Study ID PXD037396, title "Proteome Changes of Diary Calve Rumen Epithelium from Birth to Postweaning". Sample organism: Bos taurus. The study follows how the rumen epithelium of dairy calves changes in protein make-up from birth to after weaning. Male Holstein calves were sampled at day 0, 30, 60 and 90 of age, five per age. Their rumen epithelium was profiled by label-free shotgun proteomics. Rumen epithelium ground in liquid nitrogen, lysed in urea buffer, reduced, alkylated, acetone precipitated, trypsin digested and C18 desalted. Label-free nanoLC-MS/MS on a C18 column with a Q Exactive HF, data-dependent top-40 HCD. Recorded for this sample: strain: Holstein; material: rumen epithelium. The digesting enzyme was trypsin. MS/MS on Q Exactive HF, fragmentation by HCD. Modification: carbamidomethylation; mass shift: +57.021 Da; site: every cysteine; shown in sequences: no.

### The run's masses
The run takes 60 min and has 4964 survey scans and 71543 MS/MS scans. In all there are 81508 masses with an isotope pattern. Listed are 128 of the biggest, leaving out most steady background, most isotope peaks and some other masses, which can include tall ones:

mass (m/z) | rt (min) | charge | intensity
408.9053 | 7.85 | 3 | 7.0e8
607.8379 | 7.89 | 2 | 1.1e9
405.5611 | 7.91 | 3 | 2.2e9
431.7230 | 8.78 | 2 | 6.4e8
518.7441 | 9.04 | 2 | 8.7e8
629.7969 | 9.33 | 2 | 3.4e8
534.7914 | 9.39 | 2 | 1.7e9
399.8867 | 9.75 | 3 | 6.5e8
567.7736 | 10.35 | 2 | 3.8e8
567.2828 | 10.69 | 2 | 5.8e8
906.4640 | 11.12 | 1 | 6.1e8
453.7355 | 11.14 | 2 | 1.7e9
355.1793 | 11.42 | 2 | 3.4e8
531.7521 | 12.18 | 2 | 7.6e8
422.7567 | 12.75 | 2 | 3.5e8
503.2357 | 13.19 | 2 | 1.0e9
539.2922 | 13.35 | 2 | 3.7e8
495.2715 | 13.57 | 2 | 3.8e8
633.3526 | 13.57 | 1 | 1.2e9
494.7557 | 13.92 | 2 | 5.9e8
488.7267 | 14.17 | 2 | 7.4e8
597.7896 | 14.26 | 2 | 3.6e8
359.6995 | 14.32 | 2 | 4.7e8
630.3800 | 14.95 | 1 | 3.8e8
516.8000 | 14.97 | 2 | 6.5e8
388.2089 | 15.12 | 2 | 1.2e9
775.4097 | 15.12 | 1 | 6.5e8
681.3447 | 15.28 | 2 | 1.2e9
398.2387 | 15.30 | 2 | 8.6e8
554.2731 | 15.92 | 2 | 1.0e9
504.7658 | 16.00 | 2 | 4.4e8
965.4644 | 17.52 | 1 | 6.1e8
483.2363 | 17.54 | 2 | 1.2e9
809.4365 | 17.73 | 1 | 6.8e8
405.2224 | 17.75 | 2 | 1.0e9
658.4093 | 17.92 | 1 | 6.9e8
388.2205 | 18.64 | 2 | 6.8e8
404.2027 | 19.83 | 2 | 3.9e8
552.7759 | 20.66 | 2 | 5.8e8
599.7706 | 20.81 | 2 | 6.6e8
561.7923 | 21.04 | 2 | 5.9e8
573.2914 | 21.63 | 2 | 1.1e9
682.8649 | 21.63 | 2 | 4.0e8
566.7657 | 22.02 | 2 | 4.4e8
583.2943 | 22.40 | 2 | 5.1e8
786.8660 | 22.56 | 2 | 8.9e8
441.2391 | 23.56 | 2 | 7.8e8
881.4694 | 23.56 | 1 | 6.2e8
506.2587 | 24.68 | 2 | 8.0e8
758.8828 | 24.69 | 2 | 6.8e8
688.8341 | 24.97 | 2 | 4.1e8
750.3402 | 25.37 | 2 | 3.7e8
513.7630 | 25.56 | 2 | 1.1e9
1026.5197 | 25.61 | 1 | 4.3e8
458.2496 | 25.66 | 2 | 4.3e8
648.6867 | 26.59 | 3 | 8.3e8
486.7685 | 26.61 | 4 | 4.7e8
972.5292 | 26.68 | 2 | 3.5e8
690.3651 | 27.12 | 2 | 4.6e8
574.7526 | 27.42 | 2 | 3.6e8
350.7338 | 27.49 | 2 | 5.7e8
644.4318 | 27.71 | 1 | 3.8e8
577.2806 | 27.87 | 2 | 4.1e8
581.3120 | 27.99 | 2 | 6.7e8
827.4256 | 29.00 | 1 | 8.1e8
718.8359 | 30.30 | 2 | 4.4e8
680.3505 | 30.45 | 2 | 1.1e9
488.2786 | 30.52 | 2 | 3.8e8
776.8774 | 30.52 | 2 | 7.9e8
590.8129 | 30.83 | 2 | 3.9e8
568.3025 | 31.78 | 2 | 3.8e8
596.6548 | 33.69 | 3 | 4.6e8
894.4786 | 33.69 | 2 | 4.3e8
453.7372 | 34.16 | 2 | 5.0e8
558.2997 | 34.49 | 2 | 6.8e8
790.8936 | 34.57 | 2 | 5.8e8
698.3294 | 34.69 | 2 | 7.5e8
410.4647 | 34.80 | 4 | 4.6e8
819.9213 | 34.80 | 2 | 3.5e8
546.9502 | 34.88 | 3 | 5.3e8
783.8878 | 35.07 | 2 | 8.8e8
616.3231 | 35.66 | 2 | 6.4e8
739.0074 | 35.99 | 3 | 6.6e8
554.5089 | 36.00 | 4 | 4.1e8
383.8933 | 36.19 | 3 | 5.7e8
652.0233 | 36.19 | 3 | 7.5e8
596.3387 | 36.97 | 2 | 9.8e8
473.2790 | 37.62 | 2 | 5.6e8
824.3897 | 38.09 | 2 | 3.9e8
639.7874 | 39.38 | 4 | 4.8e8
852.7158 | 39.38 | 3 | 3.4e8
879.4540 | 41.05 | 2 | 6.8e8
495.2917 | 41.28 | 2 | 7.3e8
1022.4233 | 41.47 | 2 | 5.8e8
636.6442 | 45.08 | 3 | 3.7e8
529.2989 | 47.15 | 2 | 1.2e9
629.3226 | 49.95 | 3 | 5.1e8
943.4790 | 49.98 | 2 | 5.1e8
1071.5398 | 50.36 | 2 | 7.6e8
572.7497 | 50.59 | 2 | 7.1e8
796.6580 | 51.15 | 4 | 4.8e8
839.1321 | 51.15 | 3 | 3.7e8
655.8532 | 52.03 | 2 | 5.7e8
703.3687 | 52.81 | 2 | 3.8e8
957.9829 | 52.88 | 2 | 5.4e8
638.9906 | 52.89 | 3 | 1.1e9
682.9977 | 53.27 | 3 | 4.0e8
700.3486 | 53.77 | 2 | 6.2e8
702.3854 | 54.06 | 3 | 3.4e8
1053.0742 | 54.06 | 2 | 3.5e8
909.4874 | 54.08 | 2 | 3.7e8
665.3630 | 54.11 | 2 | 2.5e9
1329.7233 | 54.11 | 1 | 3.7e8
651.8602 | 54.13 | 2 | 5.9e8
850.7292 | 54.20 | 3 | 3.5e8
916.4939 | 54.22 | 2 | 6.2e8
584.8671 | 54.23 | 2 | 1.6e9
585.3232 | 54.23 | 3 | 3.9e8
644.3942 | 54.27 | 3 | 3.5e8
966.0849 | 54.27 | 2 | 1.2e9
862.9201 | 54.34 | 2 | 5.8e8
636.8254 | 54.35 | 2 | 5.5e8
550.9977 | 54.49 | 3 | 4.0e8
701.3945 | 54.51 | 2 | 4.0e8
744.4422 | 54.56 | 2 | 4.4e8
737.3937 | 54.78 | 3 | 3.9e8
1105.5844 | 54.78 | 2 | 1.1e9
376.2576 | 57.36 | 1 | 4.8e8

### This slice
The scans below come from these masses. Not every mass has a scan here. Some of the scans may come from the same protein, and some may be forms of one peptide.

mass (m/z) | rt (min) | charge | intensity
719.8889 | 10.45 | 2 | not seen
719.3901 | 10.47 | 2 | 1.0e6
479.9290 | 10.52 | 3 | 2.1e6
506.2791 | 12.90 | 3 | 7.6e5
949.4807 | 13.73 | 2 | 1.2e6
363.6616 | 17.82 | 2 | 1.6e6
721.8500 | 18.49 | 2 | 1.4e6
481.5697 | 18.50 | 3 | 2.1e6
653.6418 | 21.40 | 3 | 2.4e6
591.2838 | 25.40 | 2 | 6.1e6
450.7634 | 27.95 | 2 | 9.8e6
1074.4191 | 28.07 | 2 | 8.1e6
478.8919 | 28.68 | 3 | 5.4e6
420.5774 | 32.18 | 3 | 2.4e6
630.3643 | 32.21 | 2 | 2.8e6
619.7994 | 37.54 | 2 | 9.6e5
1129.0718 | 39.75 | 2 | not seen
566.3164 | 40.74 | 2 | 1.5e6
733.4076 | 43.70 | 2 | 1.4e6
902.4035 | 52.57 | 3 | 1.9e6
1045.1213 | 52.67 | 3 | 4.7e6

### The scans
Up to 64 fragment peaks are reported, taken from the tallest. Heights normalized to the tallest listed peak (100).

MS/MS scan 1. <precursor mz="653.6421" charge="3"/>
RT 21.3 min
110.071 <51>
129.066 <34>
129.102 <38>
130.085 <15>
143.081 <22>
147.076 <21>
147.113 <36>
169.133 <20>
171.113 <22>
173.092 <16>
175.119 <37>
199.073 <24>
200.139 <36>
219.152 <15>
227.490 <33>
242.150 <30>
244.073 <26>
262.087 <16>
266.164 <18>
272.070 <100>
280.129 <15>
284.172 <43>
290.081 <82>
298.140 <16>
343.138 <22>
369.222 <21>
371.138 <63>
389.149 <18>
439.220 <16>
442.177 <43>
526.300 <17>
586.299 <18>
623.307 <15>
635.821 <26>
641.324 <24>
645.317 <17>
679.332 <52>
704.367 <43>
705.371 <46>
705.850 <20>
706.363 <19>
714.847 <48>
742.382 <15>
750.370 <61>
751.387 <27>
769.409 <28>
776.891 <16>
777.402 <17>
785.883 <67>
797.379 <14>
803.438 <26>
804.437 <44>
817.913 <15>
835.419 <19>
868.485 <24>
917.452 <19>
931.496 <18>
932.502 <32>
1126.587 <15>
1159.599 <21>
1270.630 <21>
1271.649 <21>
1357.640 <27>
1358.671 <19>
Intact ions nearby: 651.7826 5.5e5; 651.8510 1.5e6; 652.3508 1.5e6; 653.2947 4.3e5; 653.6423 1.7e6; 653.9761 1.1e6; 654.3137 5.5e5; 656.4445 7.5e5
Assigned peaks: [(147.113, "y_1 +K"), (284.172, "y_2 +H"), (526.300, "y_4 +LE"), (641.324, "y_5 +D"), (769.409, "y_6 +K"), (868.485, "y_7 +V"), (1126.587, "y_9 +EE"), (1270.630, "y_11 +GS"), (635.821, "y_11 2+"), (1357.640, "y_12 +S"), (679.332, "y_12 2+"), (714.847, "y_13 2+ +A"), (750.370, "y_14 2+ +A"), (785.883, "y_15 2+ +A"), (835.419, "y_16 2+ +V"), (290.081, "b_2 +EC"), (389.149, "b_3 +V"), (129.102, "y_1-H2O"), (130.085, "y_1-NH3"), (623.307, "y_5-H2O"), (705.850, "y_13-H2O 2+"), (776.891, "y_15-H2O 2+"), (272.070, "b_2-H2O"), (371.138, "b_3-H2O"), (442.177, "b_4-H2O"), (262.087, "a_2"), (143.081, "internal AA"), (171.113, "internal VA"), (242.150, "internal VAA"), (110.071, "Imm-H")]
Suggested sequence: ECVAAASGSEEVKDLEHK
Probability: 99%

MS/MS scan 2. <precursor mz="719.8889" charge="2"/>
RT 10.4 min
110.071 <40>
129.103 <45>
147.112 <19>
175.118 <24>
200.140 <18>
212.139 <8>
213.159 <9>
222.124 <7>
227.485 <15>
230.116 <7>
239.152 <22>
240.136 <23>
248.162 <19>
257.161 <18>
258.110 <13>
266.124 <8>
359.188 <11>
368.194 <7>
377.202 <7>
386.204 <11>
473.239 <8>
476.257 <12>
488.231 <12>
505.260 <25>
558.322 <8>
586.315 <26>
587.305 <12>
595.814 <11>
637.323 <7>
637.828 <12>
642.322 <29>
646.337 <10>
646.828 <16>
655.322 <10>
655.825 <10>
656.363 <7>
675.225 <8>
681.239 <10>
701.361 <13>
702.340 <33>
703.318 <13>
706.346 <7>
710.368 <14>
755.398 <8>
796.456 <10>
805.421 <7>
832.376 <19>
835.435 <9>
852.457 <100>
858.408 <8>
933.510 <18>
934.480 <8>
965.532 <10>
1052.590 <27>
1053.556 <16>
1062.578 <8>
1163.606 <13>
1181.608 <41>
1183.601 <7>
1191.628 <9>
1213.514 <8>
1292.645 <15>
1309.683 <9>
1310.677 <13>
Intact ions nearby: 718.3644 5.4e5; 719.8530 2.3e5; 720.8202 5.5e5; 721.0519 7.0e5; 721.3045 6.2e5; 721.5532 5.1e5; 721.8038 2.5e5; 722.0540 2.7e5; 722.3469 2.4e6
Assigned peaks: [(147.112, "y_1 +K"), (248.162, "y_2 +T"), (377.202, "y_3 +E"), (505.260, "y_4 +Q"), (642.322, "y_5 +H"), (755.398, "y_6 +L"), (852.457, "y_7 +P"), (965.532, "y_8 +L"), (1052.590, "y_9 +S"), (1181.608, "y_10 +E"), (1309.683, "y_11 +Q"), (257.161, "b_2 +KQ"), (386.204, "b_3 +E"), (473.239, "b_4 +S"), (586.315, "b_5 +L"), (796.456, "b_7 +PL"), (933.510, "b_8 +H"), (595.814, "b_10 2+ +QE"), (646.337, "b_11 2+ +T"), (129.103, "y_1-H2O"), (359.188, "y_3-H2O"), (488.231, "y_4-NH3"), (835.435, "y_7-NH3"), (1163.606, "y_10-H2O"), (1292.645, "y_11-NH3"), (646.828, "y_11-NH3 2+"), (239.152, "b_2-H2O"), (240.136, "b_2-NH3"), (368.194, "b_3-H2O"), (587.305, "b_10-NH3 2+"), (637.323, "b_11-H2O 2+"), (637.828, "b_11-NH3 2+"), (558.322, "a_5"), (258.110, "internal QE"), (266.124, "internal HQ"), (110.071, "Imm-H"), (1310.677, "y_11 13C")]
Suggested sequence: KQESLPLHQETK selected as M+1
Probability: 99%

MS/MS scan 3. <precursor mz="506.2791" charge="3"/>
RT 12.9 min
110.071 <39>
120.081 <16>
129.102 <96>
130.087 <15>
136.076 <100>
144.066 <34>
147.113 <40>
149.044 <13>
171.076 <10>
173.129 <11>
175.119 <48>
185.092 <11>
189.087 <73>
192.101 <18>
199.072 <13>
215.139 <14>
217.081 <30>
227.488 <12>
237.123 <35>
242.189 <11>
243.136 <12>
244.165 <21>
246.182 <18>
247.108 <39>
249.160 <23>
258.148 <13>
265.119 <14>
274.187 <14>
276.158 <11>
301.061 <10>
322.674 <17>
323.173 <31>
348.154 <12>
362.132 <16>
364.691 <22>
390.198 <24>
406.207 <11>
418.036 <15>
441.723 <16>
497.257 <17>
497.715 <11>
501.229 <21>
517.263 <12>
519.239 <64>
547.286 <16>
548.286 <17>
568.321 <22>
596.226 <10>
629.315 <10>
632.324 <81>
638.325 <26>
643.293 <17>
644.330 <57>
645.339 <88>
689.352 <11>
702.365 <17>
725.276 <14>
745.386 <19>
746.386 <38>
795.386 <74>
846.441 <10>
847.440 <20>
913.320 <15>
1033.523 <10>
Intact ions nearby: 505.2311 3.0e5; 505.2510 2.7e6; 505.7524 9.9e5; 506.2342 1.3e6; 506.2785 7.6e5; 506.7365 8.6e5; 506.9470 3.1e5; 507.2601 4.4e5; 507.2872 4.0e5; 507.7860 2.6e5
Assigned peaks: [(147.113, "y_1 +K"), (246.182, "y_2 +V"), (689.352, "y_6"), (1033.523, "y_9 +TDK"), (517.263, "y_9 2+"), (638.325, "y_11 2+ +IE"), (702.365, "y_12 2+ +K"), (242.189, "b_2 +LK"), (129.102, "y_1-H2O"), (130.087, "y_1-NH3"), (629.315, "y_11-H2O 2+")]
Suggested sequence: LKIETDKENAEVK
Probability: 90%
Another precursor seems to contribute: DTYIENEK, 2+, precursor 506.23. Ions: b_2 217.081, y_2 276.158, y_3 390.198, y_4 519.239, y_5 632.324, y_6 795.386

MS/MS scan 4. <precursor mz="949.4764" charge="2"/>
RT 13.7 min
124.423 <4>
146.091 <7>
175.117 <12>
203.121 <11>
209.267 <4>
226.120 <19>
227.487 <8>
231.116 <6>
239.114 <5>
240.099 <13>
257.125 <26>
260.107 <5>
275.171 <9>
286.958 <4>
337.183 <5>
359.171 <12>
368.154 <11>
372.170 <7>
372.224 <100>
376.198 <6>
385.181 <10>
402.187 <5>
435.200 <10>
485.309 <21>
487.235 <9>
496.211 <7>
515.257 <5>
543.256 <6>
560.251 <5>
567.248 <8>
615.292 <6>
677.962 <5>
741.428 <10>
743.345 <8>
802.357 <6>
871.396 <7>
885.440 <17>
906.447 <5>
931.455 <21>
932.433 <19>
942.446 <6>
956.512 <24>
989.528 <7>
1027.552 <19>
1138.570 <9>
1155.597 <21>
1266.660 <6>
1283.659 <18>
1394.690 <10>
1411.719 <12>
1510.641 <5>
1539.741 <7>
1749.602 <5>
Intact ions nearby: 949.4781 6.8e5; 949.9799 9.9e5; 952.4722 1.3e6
Assigned peaks: [(275.171, "y_2 +QK"), (372.224, "y_3 +P"), (485.309, "y_4 +L"), (741.428, "y_6 +QQ"), (956.512, "y_8 +SQ"), (1027.552, "y_9 +A"), (1155.597, "y_10 +Q"), (1283.659, "y_11 +Q"), (1411.719, "y_12 +Q"), (231.116, "b_2 +VM"), (359.171, "b_3 +Q"), (487.235, "b_4 +Q"), (615.292, "b_5 +Q"), (743.345, "b_6 +Q"), (871.396, "b_7 +Q"), (942.446, "b_8 +A"), (1138.570, "y_10-NH3"), (1266.660, "y_11-NH3"), (1394.690, "y_12-NH3"), (203.121, "a_2"), (226.120, "internal PQ"), (257.125, "internal QQ"), (260.107, "internal MQ"), (385.181, "internal QQQ")]
Suggested sequence: VMQQQQQASQQQLPQK
Probability: 99%

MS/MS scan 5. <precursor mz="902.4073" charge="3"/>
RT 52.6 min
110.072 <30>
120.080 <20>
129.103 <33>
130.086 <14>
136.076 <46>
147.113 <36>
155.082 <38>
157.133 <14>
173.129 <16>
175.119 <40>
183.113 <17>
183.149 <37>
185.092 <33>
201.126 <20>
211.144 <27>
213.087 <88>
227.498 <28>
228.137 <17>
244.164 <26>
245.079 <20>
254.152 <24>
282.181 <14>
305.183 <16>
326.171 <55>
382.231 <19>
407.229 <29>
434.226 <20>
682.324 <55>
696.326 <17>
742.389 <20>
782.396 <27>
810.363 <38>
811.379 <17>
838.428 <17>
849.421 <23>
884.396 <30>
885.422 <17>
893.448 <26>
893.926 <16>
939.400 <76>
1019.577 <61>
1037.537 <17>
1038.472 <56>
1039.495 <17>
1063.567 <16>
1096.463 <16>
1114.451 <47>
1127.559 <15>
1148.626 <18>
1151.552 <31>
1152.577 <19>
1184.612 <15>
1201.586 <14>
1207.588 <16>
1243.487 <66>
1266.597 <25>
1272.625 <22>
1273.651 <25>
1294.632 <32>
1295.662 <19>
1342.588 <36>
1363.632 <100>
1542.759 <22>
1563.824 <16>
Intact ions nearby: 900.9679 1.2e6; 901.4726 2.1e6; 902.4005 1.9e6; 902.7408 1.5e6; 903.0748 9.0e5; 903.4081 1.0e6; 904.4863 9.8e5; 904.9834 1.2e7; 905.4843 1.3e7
Assigned peaks: [(147.113, "y_1 +K"), (305.183, "y_3 +AS"), (434.226, "y_4 +E"), (696.326, "y_6 +FD"), (810.363, "y_7 +N"), (939.400, "y_8 +E"), (1038.472, "y_9 +V"), (1151.552, "y_10 +L"), (1266.597, "y_11 +D"), (1363.632, "y_12 +P"), (682.324, "y_12 2+"), (282.181, "b_3 +APL"), (884.396, "b_9"), (1114.451, "b_11 +DD"), (1243.487, "b_12 +E"), (1342.588, "b_13 +V"), (129.103, "y_1-H2O"), (130.086, "y_1-NH3"), (1096.463, "b_11-H2O"), (326.171, "internal EVP"), (120.080, "Imm-F")]
Suggested sequence: APLATGEEDDDEVPDLVENFDEASK
Probability: 99%

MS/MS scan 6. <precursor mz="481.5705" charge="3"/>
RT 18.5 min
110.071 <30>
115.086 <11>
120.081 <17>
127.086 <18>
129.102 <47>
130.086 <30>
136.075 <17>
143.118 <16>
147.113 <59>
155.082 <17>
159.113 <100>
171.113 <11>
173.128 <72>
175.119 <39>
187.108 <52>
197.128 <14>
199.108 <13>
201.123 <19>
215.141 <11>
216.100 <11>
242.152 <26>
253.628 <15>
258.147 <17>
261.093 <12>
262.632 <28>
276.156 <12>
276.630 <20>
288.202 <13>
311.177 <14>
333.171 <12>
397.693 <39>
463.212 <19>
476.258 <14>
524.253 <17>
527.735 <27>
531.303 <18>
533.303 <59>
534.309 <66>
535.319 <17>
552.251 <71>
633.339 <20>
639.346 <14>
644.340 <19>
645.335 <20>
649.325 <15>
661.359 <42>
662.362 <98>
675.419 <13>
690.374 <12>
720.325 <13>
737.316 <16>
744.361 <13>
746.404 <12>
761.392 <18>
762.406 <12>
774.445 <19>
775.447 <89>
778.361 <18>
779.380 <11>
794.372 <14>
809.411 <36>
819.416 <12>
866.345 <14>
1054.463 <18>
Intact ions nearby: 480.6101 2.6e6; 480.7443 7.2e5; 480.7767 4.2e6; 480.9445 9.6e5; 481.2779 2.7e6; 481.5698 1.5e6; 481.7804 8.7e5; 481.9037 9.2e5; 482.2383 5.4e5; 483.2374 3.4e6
Assigned peaks: [(147.113, "y_1 +K"), (276.156, "y_2 +E"), (649.325, "y_5 +MEL"), (778.361, "y_6 +E"), (552.251, "b_4"), (276.630, "b_4 2+"), (333.171, "b_5 2+ +L"), (794.372, "b_6 +E"), (397.693, "b_6 2+"), (463.212, "b_7 2+ +M"), (1054.463, "b_8 +E"), (527.735, "b_8 2+"), (129.102, "y_1-H2O"), (130.086, "y_1-NH3"), (258.147, "y_2-H2O"), (110.071, "Imm-H")]
Suggested sequence: EREHLEMELEK
Probability: 98%

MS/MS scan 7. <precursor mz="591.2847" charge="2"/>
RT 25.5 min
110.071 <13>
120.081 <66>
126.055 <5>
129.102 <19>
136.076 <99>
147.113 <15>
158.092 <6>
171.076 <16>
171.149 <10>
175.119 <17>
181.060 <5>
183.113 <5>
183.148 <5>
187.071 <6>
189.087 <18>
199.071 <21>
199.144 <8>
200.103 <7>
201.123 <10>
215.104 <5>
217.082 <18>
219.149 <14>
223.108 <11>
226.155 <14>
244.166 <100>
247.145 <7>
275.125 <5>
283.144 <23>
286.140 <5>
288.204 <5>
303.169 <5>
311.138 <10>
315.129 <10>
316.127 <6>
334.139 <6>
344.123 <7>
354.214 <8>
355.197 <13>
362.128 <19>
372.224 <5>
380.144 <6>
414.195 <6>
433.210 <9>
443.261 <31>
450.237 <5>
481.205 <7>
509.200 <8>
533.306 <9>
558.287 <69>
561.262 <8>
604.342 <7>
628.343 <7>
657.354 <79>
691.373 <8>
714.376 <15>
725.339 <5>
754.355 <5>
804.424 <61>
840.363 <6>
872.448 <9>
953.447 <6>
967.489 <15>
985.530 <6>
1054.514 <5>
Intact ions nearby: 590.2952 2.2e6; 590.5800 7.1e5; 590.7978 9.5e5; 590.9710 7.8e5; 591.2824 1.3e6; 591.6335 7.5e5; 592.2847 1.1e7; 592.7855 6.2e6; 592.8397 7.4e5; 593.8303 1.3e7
Assigned peaks: [(175.119, "y_1 +R"), (725.339, "y_5"), (840.363, "y_6 +D"), (953.447, "y_7 +L"), (158.092, "y_1-NH3"), (201.123, "a_2"), (136.076, "Imm-Y")]
Suggested sequence: EVLDQVCYR
Probability: 70%

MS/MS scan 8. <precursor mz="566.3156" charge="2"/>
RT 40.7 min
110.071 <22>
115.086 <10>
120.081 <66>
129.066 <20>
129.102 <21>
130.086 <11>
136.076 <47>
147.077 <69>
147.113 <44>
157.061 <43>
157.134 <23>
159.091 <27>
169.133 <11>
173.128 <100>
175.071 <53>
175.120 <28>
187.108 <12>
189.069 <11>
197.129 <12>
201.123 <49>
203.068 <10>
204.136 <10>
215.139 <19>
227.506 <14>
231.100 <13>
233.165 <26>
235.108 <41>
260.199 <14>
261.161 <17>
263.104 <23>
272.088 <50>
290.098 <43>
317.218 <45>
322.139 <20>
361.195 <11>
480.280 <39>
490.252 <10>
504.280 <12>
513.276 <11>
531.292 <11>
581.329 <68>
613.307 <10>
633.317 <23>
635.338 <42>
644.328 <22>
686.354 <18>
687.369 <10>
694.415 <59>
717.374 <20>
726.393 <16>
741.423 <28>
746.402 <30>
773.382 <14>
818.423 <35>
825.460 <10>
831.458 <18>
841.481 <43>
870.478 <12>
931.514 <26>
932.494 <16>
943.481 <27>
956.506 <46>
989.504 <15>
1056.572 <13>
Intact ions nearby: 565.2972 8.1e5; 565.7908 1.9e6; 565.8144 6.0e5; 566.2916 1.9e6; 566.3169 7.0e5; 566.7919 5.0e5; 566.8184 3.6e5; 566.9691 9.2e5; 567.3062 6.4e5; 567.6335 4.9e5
Assigned peaks: [(147.113, "y_1 +K"), (490.252, "y_4 +DEV"), (717.374, "y_6 +NL"), (818.423, "y_7 +T"), (931.514, "y_8 +L"), (201.123, "b_2 +SL"), (129.102, "y_1-H2O"), (130.086, "y_1-NH3"), (173.128, "a_2")]
Suggested sequence: SLLTNLDEVK
Probability: 99%

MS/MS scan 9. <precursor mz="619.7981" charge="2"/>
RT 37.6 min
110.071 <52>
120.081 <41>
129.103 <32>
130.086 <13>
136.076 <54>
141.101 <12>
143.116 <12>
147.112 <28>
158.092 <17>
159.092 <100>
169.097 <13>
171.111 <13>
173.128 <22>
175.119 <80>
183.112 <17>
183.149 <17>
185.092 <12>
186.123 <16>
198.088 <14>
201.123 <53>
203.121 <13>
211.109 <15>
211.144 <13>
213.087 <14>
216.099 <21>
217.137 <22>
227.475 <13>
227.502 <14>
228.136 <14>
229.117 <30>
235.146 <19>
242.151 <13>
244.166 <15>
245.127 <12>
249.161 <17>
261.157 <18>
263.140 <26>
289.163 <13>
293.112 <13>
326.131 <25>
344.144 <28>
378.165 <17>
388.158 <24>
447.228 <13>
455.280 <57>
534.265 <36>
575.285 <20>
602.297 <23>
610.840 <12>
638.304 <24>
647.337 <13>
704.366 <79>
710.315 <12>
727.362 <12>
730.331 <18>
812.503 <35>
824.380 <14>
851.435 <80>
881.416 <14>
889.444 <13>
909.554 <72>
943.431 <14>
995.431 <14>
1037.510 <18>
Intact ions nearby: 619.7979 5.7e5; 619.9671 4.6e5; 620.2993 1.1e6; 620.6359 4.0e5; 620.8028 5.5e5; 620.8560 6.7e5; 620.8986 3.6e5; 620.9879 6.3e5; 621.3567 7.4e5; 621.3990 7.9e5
Assigned peaks: [(175.119, "y_1 +R"), (447.228, "y_4 +GSQ"), (534.265, "y_5 +S"), (647.337, "y_6 +I"), (704.366, "y_7 +G"), (851.435, "y_8 +F"), (1037.510, "y_9 +W"), (388.158, "b_3 +NSW"), (158.092, "y_1-NH3"), (120.081, "Imm-F"), (159.092, "Imm-W")]
Suggested sequence: NSWFGISGSQR
Probability: 99%

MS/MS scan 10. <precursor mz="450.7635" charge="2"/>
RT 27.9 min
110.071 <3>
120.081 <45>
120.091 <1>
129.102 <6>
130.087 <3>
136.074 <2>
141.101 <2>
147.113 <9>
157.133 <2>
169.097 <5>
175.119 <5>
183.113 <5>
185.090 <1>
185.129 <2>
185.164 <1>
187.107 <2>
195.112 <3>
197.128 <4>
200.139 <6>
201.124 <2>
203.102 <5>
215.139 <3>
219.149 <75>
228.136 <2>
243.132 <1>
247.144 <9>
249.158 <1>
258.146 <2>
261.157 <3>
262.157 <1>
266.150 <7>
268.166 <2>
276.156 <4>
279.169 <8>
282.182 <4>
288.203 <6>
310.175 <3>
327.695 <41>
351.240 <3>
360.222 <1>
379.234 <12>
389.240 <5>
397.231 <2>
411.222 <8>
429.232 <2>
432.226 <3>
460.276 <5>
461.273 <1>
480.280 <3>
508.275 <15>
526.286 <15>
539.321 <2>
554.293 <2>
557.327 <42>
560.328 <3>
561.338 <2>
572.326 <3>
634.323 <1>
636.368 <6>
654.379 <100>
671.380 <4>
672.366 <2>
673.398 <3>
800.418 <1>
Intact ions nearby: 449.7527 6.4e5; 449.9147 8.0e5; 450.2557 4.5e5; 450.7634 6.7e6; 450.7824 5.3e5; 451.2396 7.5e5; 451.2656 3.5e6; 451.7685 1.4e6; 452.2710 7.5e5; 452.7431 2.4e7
Assigned peaks: [(147.113, "y_1 +K"), (276.156, "y_2 +E"), (389.240, "y_3 +L"), (460.276, "y_4 +A"), (557.327, "y_5 +P"), (279.169, "y_5 2+"), (654.379, "y_6 +P"), (327.695, "y_6 2+"), (247.144, "b_2 +FV"), (129.102, "y_1-H2O"), (130.087, "y_1-NH3"), (258.146, "y_2-H2O"), (539.321, "y_5-H2O"), (636.368, "y_6-H2O"), (219.149, "a_2"), (141.101, "internal PA-CO"), (157.133, "internal AL-CO"), (169.097, "internal PA"), (185.129, "internal AL"), (195.112, "internal PP"), (197.128, "internal VP"), (215.139, "internal LE-CO"), (243.132, "internal LE"), (266.150, "internal PPA"), (282.182, "internal PAL"), (379.234, "internal PPAL"), (411.222, "internal PALE"), (508.275, "internal PPALE"), (120.081, "Imm-F")]
Suggested sequence: FVPPALEK
Probability: 99%

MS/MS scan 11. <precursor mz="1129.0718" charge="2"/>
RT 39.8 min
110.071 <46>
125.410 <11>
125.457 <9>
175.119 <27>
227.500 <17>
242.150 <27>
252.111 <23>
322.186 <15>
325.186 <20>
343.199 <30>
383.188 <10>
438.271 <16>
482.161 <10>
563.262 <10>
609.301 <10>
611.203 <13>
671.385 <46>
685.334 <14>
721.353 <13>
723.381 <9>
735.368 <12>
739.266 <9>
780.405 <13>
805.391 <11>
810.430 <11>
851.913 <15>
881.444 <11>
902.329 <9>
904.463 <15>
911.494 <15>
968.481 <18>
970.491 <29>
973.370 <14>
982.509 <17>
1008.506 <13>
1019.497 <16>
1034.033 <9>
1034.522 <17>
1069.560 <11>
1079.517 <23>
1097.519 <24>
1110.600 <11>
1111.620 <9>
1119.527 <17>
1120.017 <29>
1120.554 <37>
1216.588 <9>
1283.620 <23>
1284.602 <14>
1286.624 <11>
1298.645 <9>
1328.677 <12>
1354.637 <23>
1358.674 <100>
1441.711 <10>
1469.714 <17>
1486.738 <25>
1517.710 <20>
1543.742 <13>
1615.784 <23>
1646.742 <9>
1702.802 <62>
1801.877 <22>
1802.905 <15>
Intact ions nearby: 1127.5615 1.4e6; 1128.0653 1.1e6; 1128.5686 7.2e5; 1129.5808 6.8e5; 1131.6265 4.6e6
Assigned peaks: [(175.119, "y_1 +R"), (563.262, "y_4 +QME"), (805.391, "y_6 +LE"), (904.463, "y_7 +V"), (1019.497, "y_8 +D"), (1358.674, "y_11 +PNK"), (1486.738, "y_12 +Q"), (1615.784, "y_13 +E"), (1702.802, "y_14 +S"), (851.913, "y_14 2+"), (1801.877, "y_15 +V"), (1008.506, "y_17 2+ +TL"), (242.150, "b_2 +LQ"), (343.199, "b_3 +T"), (1110.600, "b_10"), (1469.714, "y_12-NH3"), (735.368, "y_12-NH3 2+"), (325.186, "b_3-H2O"), (438.271, "b_4-H2O"), (968.481, "b_17-H2O 2+"), (1120.554, "precursor-NH3 2+")]
Suggested sequence: LQTLVSEQPNKDVLEQMER
Probability: 99%

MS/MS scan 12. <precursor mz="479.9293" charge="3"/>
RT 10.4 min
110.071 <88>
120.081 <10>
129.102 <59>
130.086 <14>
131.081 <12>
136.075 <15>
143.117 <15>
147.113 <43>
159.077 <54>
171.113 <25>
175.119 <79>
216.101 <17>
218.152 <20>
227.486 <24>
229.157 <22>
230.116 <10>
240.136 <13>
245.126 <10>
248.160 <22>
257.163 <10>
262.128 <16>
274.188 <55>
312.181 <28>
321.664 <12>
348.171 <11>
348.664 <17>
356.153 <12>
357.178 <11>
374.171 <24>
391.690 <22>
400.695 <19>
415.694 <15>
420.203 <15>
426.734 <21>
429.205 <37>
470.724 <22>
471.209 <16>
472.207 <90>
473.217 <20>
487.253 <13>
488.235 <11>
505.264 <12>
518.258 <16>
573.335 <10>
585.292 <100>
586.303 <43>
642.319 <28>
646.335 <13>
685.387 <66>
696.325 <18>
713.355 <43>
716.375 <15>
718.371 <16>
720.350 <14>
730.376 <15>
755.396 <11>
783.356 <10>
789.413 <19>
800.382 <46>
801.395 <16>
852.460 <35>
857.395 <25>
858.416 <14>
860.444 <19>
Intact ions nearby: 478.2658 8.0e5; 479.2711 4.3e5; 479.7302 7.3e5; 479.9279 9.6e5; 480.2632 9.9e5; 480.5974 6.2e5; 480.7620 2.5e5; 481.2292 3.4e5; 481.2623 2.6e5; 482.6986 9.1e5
Assigned peaks: [(147.113, "y_1 +K"), (248.160, "y_2 +T"), (505.264, "y_4 +QE"), (642.319, "y_5 +H"), (321.664, "y_5 2+"), (755.396, "y_6 +L"), (852.460, "y_7 +P"), (426.734, "y_7 2+"), (257.163, "b_2 +KQ"), (646.335, "b_11 2+"), (129.102, "y_1-H2O"), (130.086, "y_1-NH3"), (487.253, "y_4-H2O"), (488.235, "y_4-NH3"), (240.136, "b_2-NH3"), (120.081, "b_2-H2O 2+"), (110.071, "Imm-H")]
Suggested sequence: KQESLPLHQETK
Probability: 99%

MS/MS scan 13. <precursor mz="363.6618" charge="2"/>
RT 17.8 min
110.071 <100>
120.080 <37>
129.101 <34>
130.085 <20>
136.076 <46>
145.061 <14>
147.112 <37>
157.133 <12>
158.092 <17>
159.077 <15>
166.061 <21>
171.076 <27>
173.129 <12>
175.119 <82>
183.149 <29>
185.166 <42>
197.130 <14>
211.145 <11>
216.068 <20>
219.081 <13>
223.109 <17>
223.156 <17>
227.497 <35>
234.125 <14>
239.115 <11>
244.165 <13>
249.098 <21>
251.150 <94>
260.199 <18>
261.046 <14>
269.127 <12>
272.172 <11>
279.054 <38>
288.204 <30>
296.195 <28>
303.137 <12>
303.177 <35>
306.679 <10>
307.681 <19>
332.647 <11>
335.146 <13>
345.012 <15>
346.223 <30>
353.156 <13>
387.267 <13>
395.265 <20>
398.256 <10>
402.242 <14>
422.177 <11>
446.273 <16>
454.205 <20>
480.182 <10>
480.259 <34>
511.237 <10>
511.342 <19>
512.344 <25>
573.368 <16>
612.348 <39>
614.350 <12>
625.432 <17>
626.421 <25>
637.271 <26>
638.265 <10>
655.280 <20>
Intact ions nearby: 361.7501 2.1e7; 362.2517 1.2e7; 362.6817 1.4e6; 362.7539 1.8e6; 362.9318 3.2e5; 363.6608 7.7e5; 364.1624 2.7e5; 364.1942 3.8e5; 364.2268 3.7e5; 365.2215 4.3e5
Assigned peaks: nothing assigned
Suggested sequence: unassigned

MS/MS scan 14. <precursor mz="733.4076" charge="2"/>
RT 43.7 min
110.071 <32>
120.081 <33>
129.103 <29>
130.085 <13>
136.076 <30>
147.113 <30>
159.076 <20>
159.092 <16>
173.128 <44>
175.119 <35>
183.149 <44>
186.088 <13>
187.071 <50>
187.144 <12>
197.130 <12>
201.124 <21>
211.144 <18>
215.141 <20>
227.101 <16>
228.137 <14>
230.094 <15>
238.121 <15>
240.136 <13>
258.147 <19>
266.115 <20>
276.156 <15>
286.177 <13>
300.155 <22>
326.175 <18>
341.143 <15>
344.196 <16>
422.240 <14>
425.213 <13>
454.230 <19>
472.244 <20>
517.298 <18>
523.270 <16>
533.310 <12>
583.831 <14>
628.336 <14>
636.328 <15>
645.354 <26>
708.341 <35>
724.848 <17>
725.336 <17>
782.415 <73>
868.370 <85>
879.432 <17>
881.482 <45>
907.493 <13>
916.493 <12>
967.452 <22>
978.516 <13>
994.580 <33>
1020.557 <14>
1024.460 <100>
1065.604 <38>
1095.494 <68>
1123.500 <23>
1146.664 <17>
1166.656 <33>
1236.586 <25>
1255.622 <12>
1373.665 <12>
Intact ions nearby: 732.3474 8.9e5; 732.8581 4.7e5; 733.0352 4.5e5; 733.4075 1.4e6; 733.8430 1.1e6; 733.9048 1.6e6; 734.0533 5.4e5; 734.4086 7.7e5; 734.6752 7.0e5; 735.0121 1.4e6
Assigned peaks: [(147.113, "y_1 +K"), (276.156, "y_2 +E"), (517.298, "y_4 +LQ"), (645.354, "y_5 +Q"), (782.415, "y_6 +H"), (881.482, "y_7 +V"), (994.580, "y_8 +L"), (1065.604, "y_9 +A"), (533.310, "y_9 2+"), (1166.656, "y_10 +T"), (583.831, "y_10 2+"), (187.071, "b_2 +GE"), (300.155, "b_3 +L"), (472.244, "b_5 +TA"), (129.103, "y_1-H2O"), (130.085, "y_1-NH3"), (258.147, "y_2-H2O"), (628.336, "y_5-NH3"), (454.230, "b_5-H2O"), (159.076, "a_2"), (286.177, "internal LTA"), (110.071, "Imm-H")]
Suggested sequence: GELTALVHQLQEK
Probability: 99%

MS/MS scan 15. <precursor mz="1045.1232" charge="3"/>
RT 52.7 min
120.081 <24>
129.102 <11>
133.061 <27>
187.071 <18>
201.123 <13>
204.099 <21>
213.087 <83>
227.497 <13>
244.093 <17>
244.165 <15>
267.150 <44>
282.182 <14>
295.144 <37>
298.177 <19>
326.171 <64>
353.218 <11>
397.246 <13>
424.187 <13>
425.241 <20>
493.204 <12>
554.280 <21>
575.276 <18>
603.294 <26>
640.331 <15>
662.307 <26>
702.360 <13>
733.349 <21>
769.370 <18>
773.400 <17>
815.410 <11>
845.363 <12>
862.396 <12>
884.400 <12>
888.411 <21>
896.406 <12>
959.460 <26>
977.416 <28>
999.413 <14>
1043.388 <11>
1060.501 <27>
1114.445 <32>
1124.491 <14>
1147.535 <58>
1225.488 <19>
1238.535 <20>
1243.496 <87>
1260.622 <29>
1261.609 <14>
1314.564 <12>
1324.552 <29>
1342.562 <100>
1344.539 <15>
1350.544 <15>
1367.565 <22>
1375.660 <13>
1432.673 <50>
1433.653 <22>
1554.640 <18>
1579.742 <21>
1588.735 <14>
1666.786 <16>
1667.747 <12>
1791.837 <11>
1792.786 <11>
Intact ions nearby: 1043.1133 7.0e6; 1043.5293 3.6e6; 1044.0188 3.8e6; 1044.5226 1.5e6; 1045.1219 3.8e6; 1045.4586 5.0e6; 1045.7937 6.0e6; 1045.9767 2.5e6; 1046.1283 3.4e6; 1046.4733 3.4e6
Relative to scan 5, this peptide measures about 428.15 Da heavier. Recurring here: scan 5's b_3, b_9, b_11, b_12 and b_13. Shifted by that mass, divided by the ion's charge: scan 5's y_6 to 1124.491 (y_10 here), y_7 to 1238.535 (y_11 here), y_8 to 1367.565 (y_12 here), y_12 2+ to 896.406 (y_16 2+ here).
Assigned peaks: [(133.061, "y_1 +N"), (204.099, "y_2 +A"), (575.276, "y_5 +KNE"), (662.307, "y_6 +S"), (733.349, "y_7 +A"), (862.396, "y_8 +E"), (977.416, "y_9 +D"), (1124.491, "y_10 +F"), (1238.535, "y_11 +N"), (1367.565, "y_12 +E"), (1579.742, "y_14 +LV"), (1791.837, "y_16 +PD"), (896.406, "y_16 2+"), (282.182, "b_3 +APL"), (353.218, "b_4 +A"), (640.331, "b_7 +TGE"), (769.370, "b_8 +E"), (884.400, "b_9 +D"), (999.413, "b_10 +D"), (1114.445, "b_11 +D"), (1243.496, "b_12 +E"), (1342.562, "b_13 +V"), (1554.640, "b_15 +PD"), (1667.747, "b_16 +L"), (187.071, "y_2-NH3"), (845.363, "y_8-NH3"), (1350.544, "y_12-NH3"), (1225.488, "b_12-H2O"), (1324.552, "b_13-H2O"), (1314.564, "a_13"), (213.087, "internal PD"), (244.093, "internal EN"), (326.171, "internal EVP"), (425.241, "internal VPDL"), (554.280, "internal PDLVE"), (120.081, "Imm-F")]
Suggested sequence: APLATGEEDDDEVPDLVENFDEASKNEAN
Probability: 99%

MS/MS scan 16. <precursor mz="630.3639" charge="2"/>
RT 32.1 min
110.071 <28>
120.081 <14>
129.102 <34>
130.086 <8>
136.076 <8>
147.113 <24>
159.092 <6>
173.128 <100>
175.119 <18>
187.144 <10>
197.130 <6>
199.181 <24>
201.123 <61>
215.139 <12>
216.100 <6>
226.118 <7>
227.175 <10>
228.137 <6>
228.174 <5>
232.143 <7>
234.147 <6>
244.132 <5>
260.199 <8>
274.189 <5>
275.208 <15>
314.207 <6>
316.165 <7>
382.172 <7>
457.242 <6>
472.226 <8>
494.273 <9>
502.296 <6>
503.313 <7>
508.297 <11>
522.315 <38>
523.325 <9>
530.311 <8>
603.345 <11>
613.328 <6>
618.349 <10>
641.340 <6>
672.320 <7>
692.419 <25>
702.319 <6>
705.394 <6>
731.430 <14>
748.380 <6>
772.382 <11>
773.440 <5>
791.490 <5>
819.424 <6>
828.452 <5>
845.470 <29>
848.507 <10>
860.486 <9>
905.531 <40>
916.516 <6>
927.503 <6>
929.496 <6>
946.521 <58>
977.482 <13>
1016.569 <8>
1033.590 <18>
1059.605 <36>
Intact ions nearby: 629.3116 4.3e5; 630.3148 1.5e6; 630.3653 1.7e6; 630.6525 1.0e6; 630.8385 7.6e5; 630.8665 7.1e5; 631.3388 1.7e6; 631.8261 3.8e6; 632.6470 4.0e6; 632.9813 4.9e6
Relative to scan 8, the neutral mass is about 128.10 Da heavier. The peaks in common include scan 8's b_2 and y_1. Shifted by that mass: that scan's y_4 to 618.349 (y_5 here), y_6 to 845.470 (y_7 here), y_7 to 946.521 (y_8 here), y_8 to 1059.605 (y_9 here).
Assigned peaks: [(147.113, "y_1 +K"), (275.208, "y_2 +K"), (503.313, "y_4 +EV"), (618.349, "y_5 +D"), (731.430, "y_6 +L"), (845.470, "y_7 +N"), (946.521, "y_8 +T"), (1059.605, "y_9 +L"), (530.311, "y_9 2+"), (201.123, "b_2 +SL"), (314.207, "b_3 +L"), (129.102, "y_1-H2O"), (130.086, "y_1-NH3"), (828.452, "y_7-NH3"), (929.496, "y_8-NH3"), (173.128, "a_2"), (187.144, "internal LT-CO"), (197.130, "internal LT-H2O"), (199.181, "internal LL-CO"), (215.139, "internal LT"), (216.100, "internal TN"), (227.175, "internal LL")]
Suggested sequence: SLLTNLDEVKK
Probability: 99%
Another precursor seems to contribute: KDIHFMPCSGLTGANLK, 3+, precursor 630.32. Ions: y_2 260.199, b_4 494.273, y_5 502.296, y_6 603.345, b_5 641.340, b_6 772.382, y_9 860.486

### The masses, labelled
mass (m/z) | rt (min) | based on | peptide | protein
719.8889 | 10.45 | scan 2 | KQESLPLHQETK selected as M+1 | KTN1
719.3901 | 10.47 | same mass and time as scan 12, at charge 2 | KQESLPLHQETK | KTN1
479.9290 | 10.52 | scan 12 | KQESLPLHQETK | KTN1
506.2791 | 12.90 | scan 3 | LKIETDKENAEVK | KTN1
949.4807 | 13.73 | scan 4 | VMQQQQQASQQQLPQK | SF3A1
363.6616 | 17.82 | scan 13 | unknown | -
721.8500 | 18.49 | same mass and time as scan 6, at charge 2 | EREHLEMELEK | KTN1
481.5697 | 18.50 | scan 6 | EREHLEMELEK | KTN1
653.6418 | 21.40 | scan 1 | ECVAAASGSEEVKDLEHK | KTN1
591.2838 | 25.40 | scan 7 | EVLDQVCYR (uncertain) | SF3A1, if the peptide is right
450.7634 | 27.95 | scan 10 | FVPPALEK | NAXE
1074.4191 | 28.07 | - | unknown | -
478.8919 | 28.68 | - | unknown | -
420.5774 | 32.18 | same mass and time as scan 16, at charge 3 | SLLTNLDEVKK | PDCD6IP
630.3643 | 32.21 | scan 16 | SLLTNLDEVKK | PDCD6IP
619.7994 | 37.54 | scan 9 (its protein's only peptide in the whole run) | NSWFGISGSQR | HTRA2 (rests on one peptide)
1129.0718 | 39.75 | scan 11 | LQTLVSEQPNKDVLEQMER | KTN1
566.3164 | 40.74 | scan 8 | SLLTNLDEVK | PDCD6IP
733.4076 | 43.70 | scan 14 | GELTALVHQLQEK | KTN1
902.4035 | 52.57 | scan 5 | APLATGEEDDDEVPDLVENFDEASK | BTF3
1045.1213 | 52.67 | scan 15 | APLATGEEDDDEVPDLVENFDEASKNEAN | BTF3

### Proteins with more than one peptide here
- Scans 1, 2, 3, 6, 11, 12 and 14: 6 peptides of Kinectin 1 (KTN1, A0AAA9SFW6). These scans cover residues 190-201, 271-283, 325-337, 717-735, 1104-1121 and 1205-1215 of its 1357 residues.
- Scans 5 and 15: 2 peptides of Transcription factor BTF3 (BTF3, F6PWU2). These scans cover residues 178-206 of its 206 residues.
- Scans 8 and 16: 2 peptides of Programmed cell death 6-interacting protein (PDCD6IP, E1BKM4). These scans cover residues 559-569 of its 880 residues.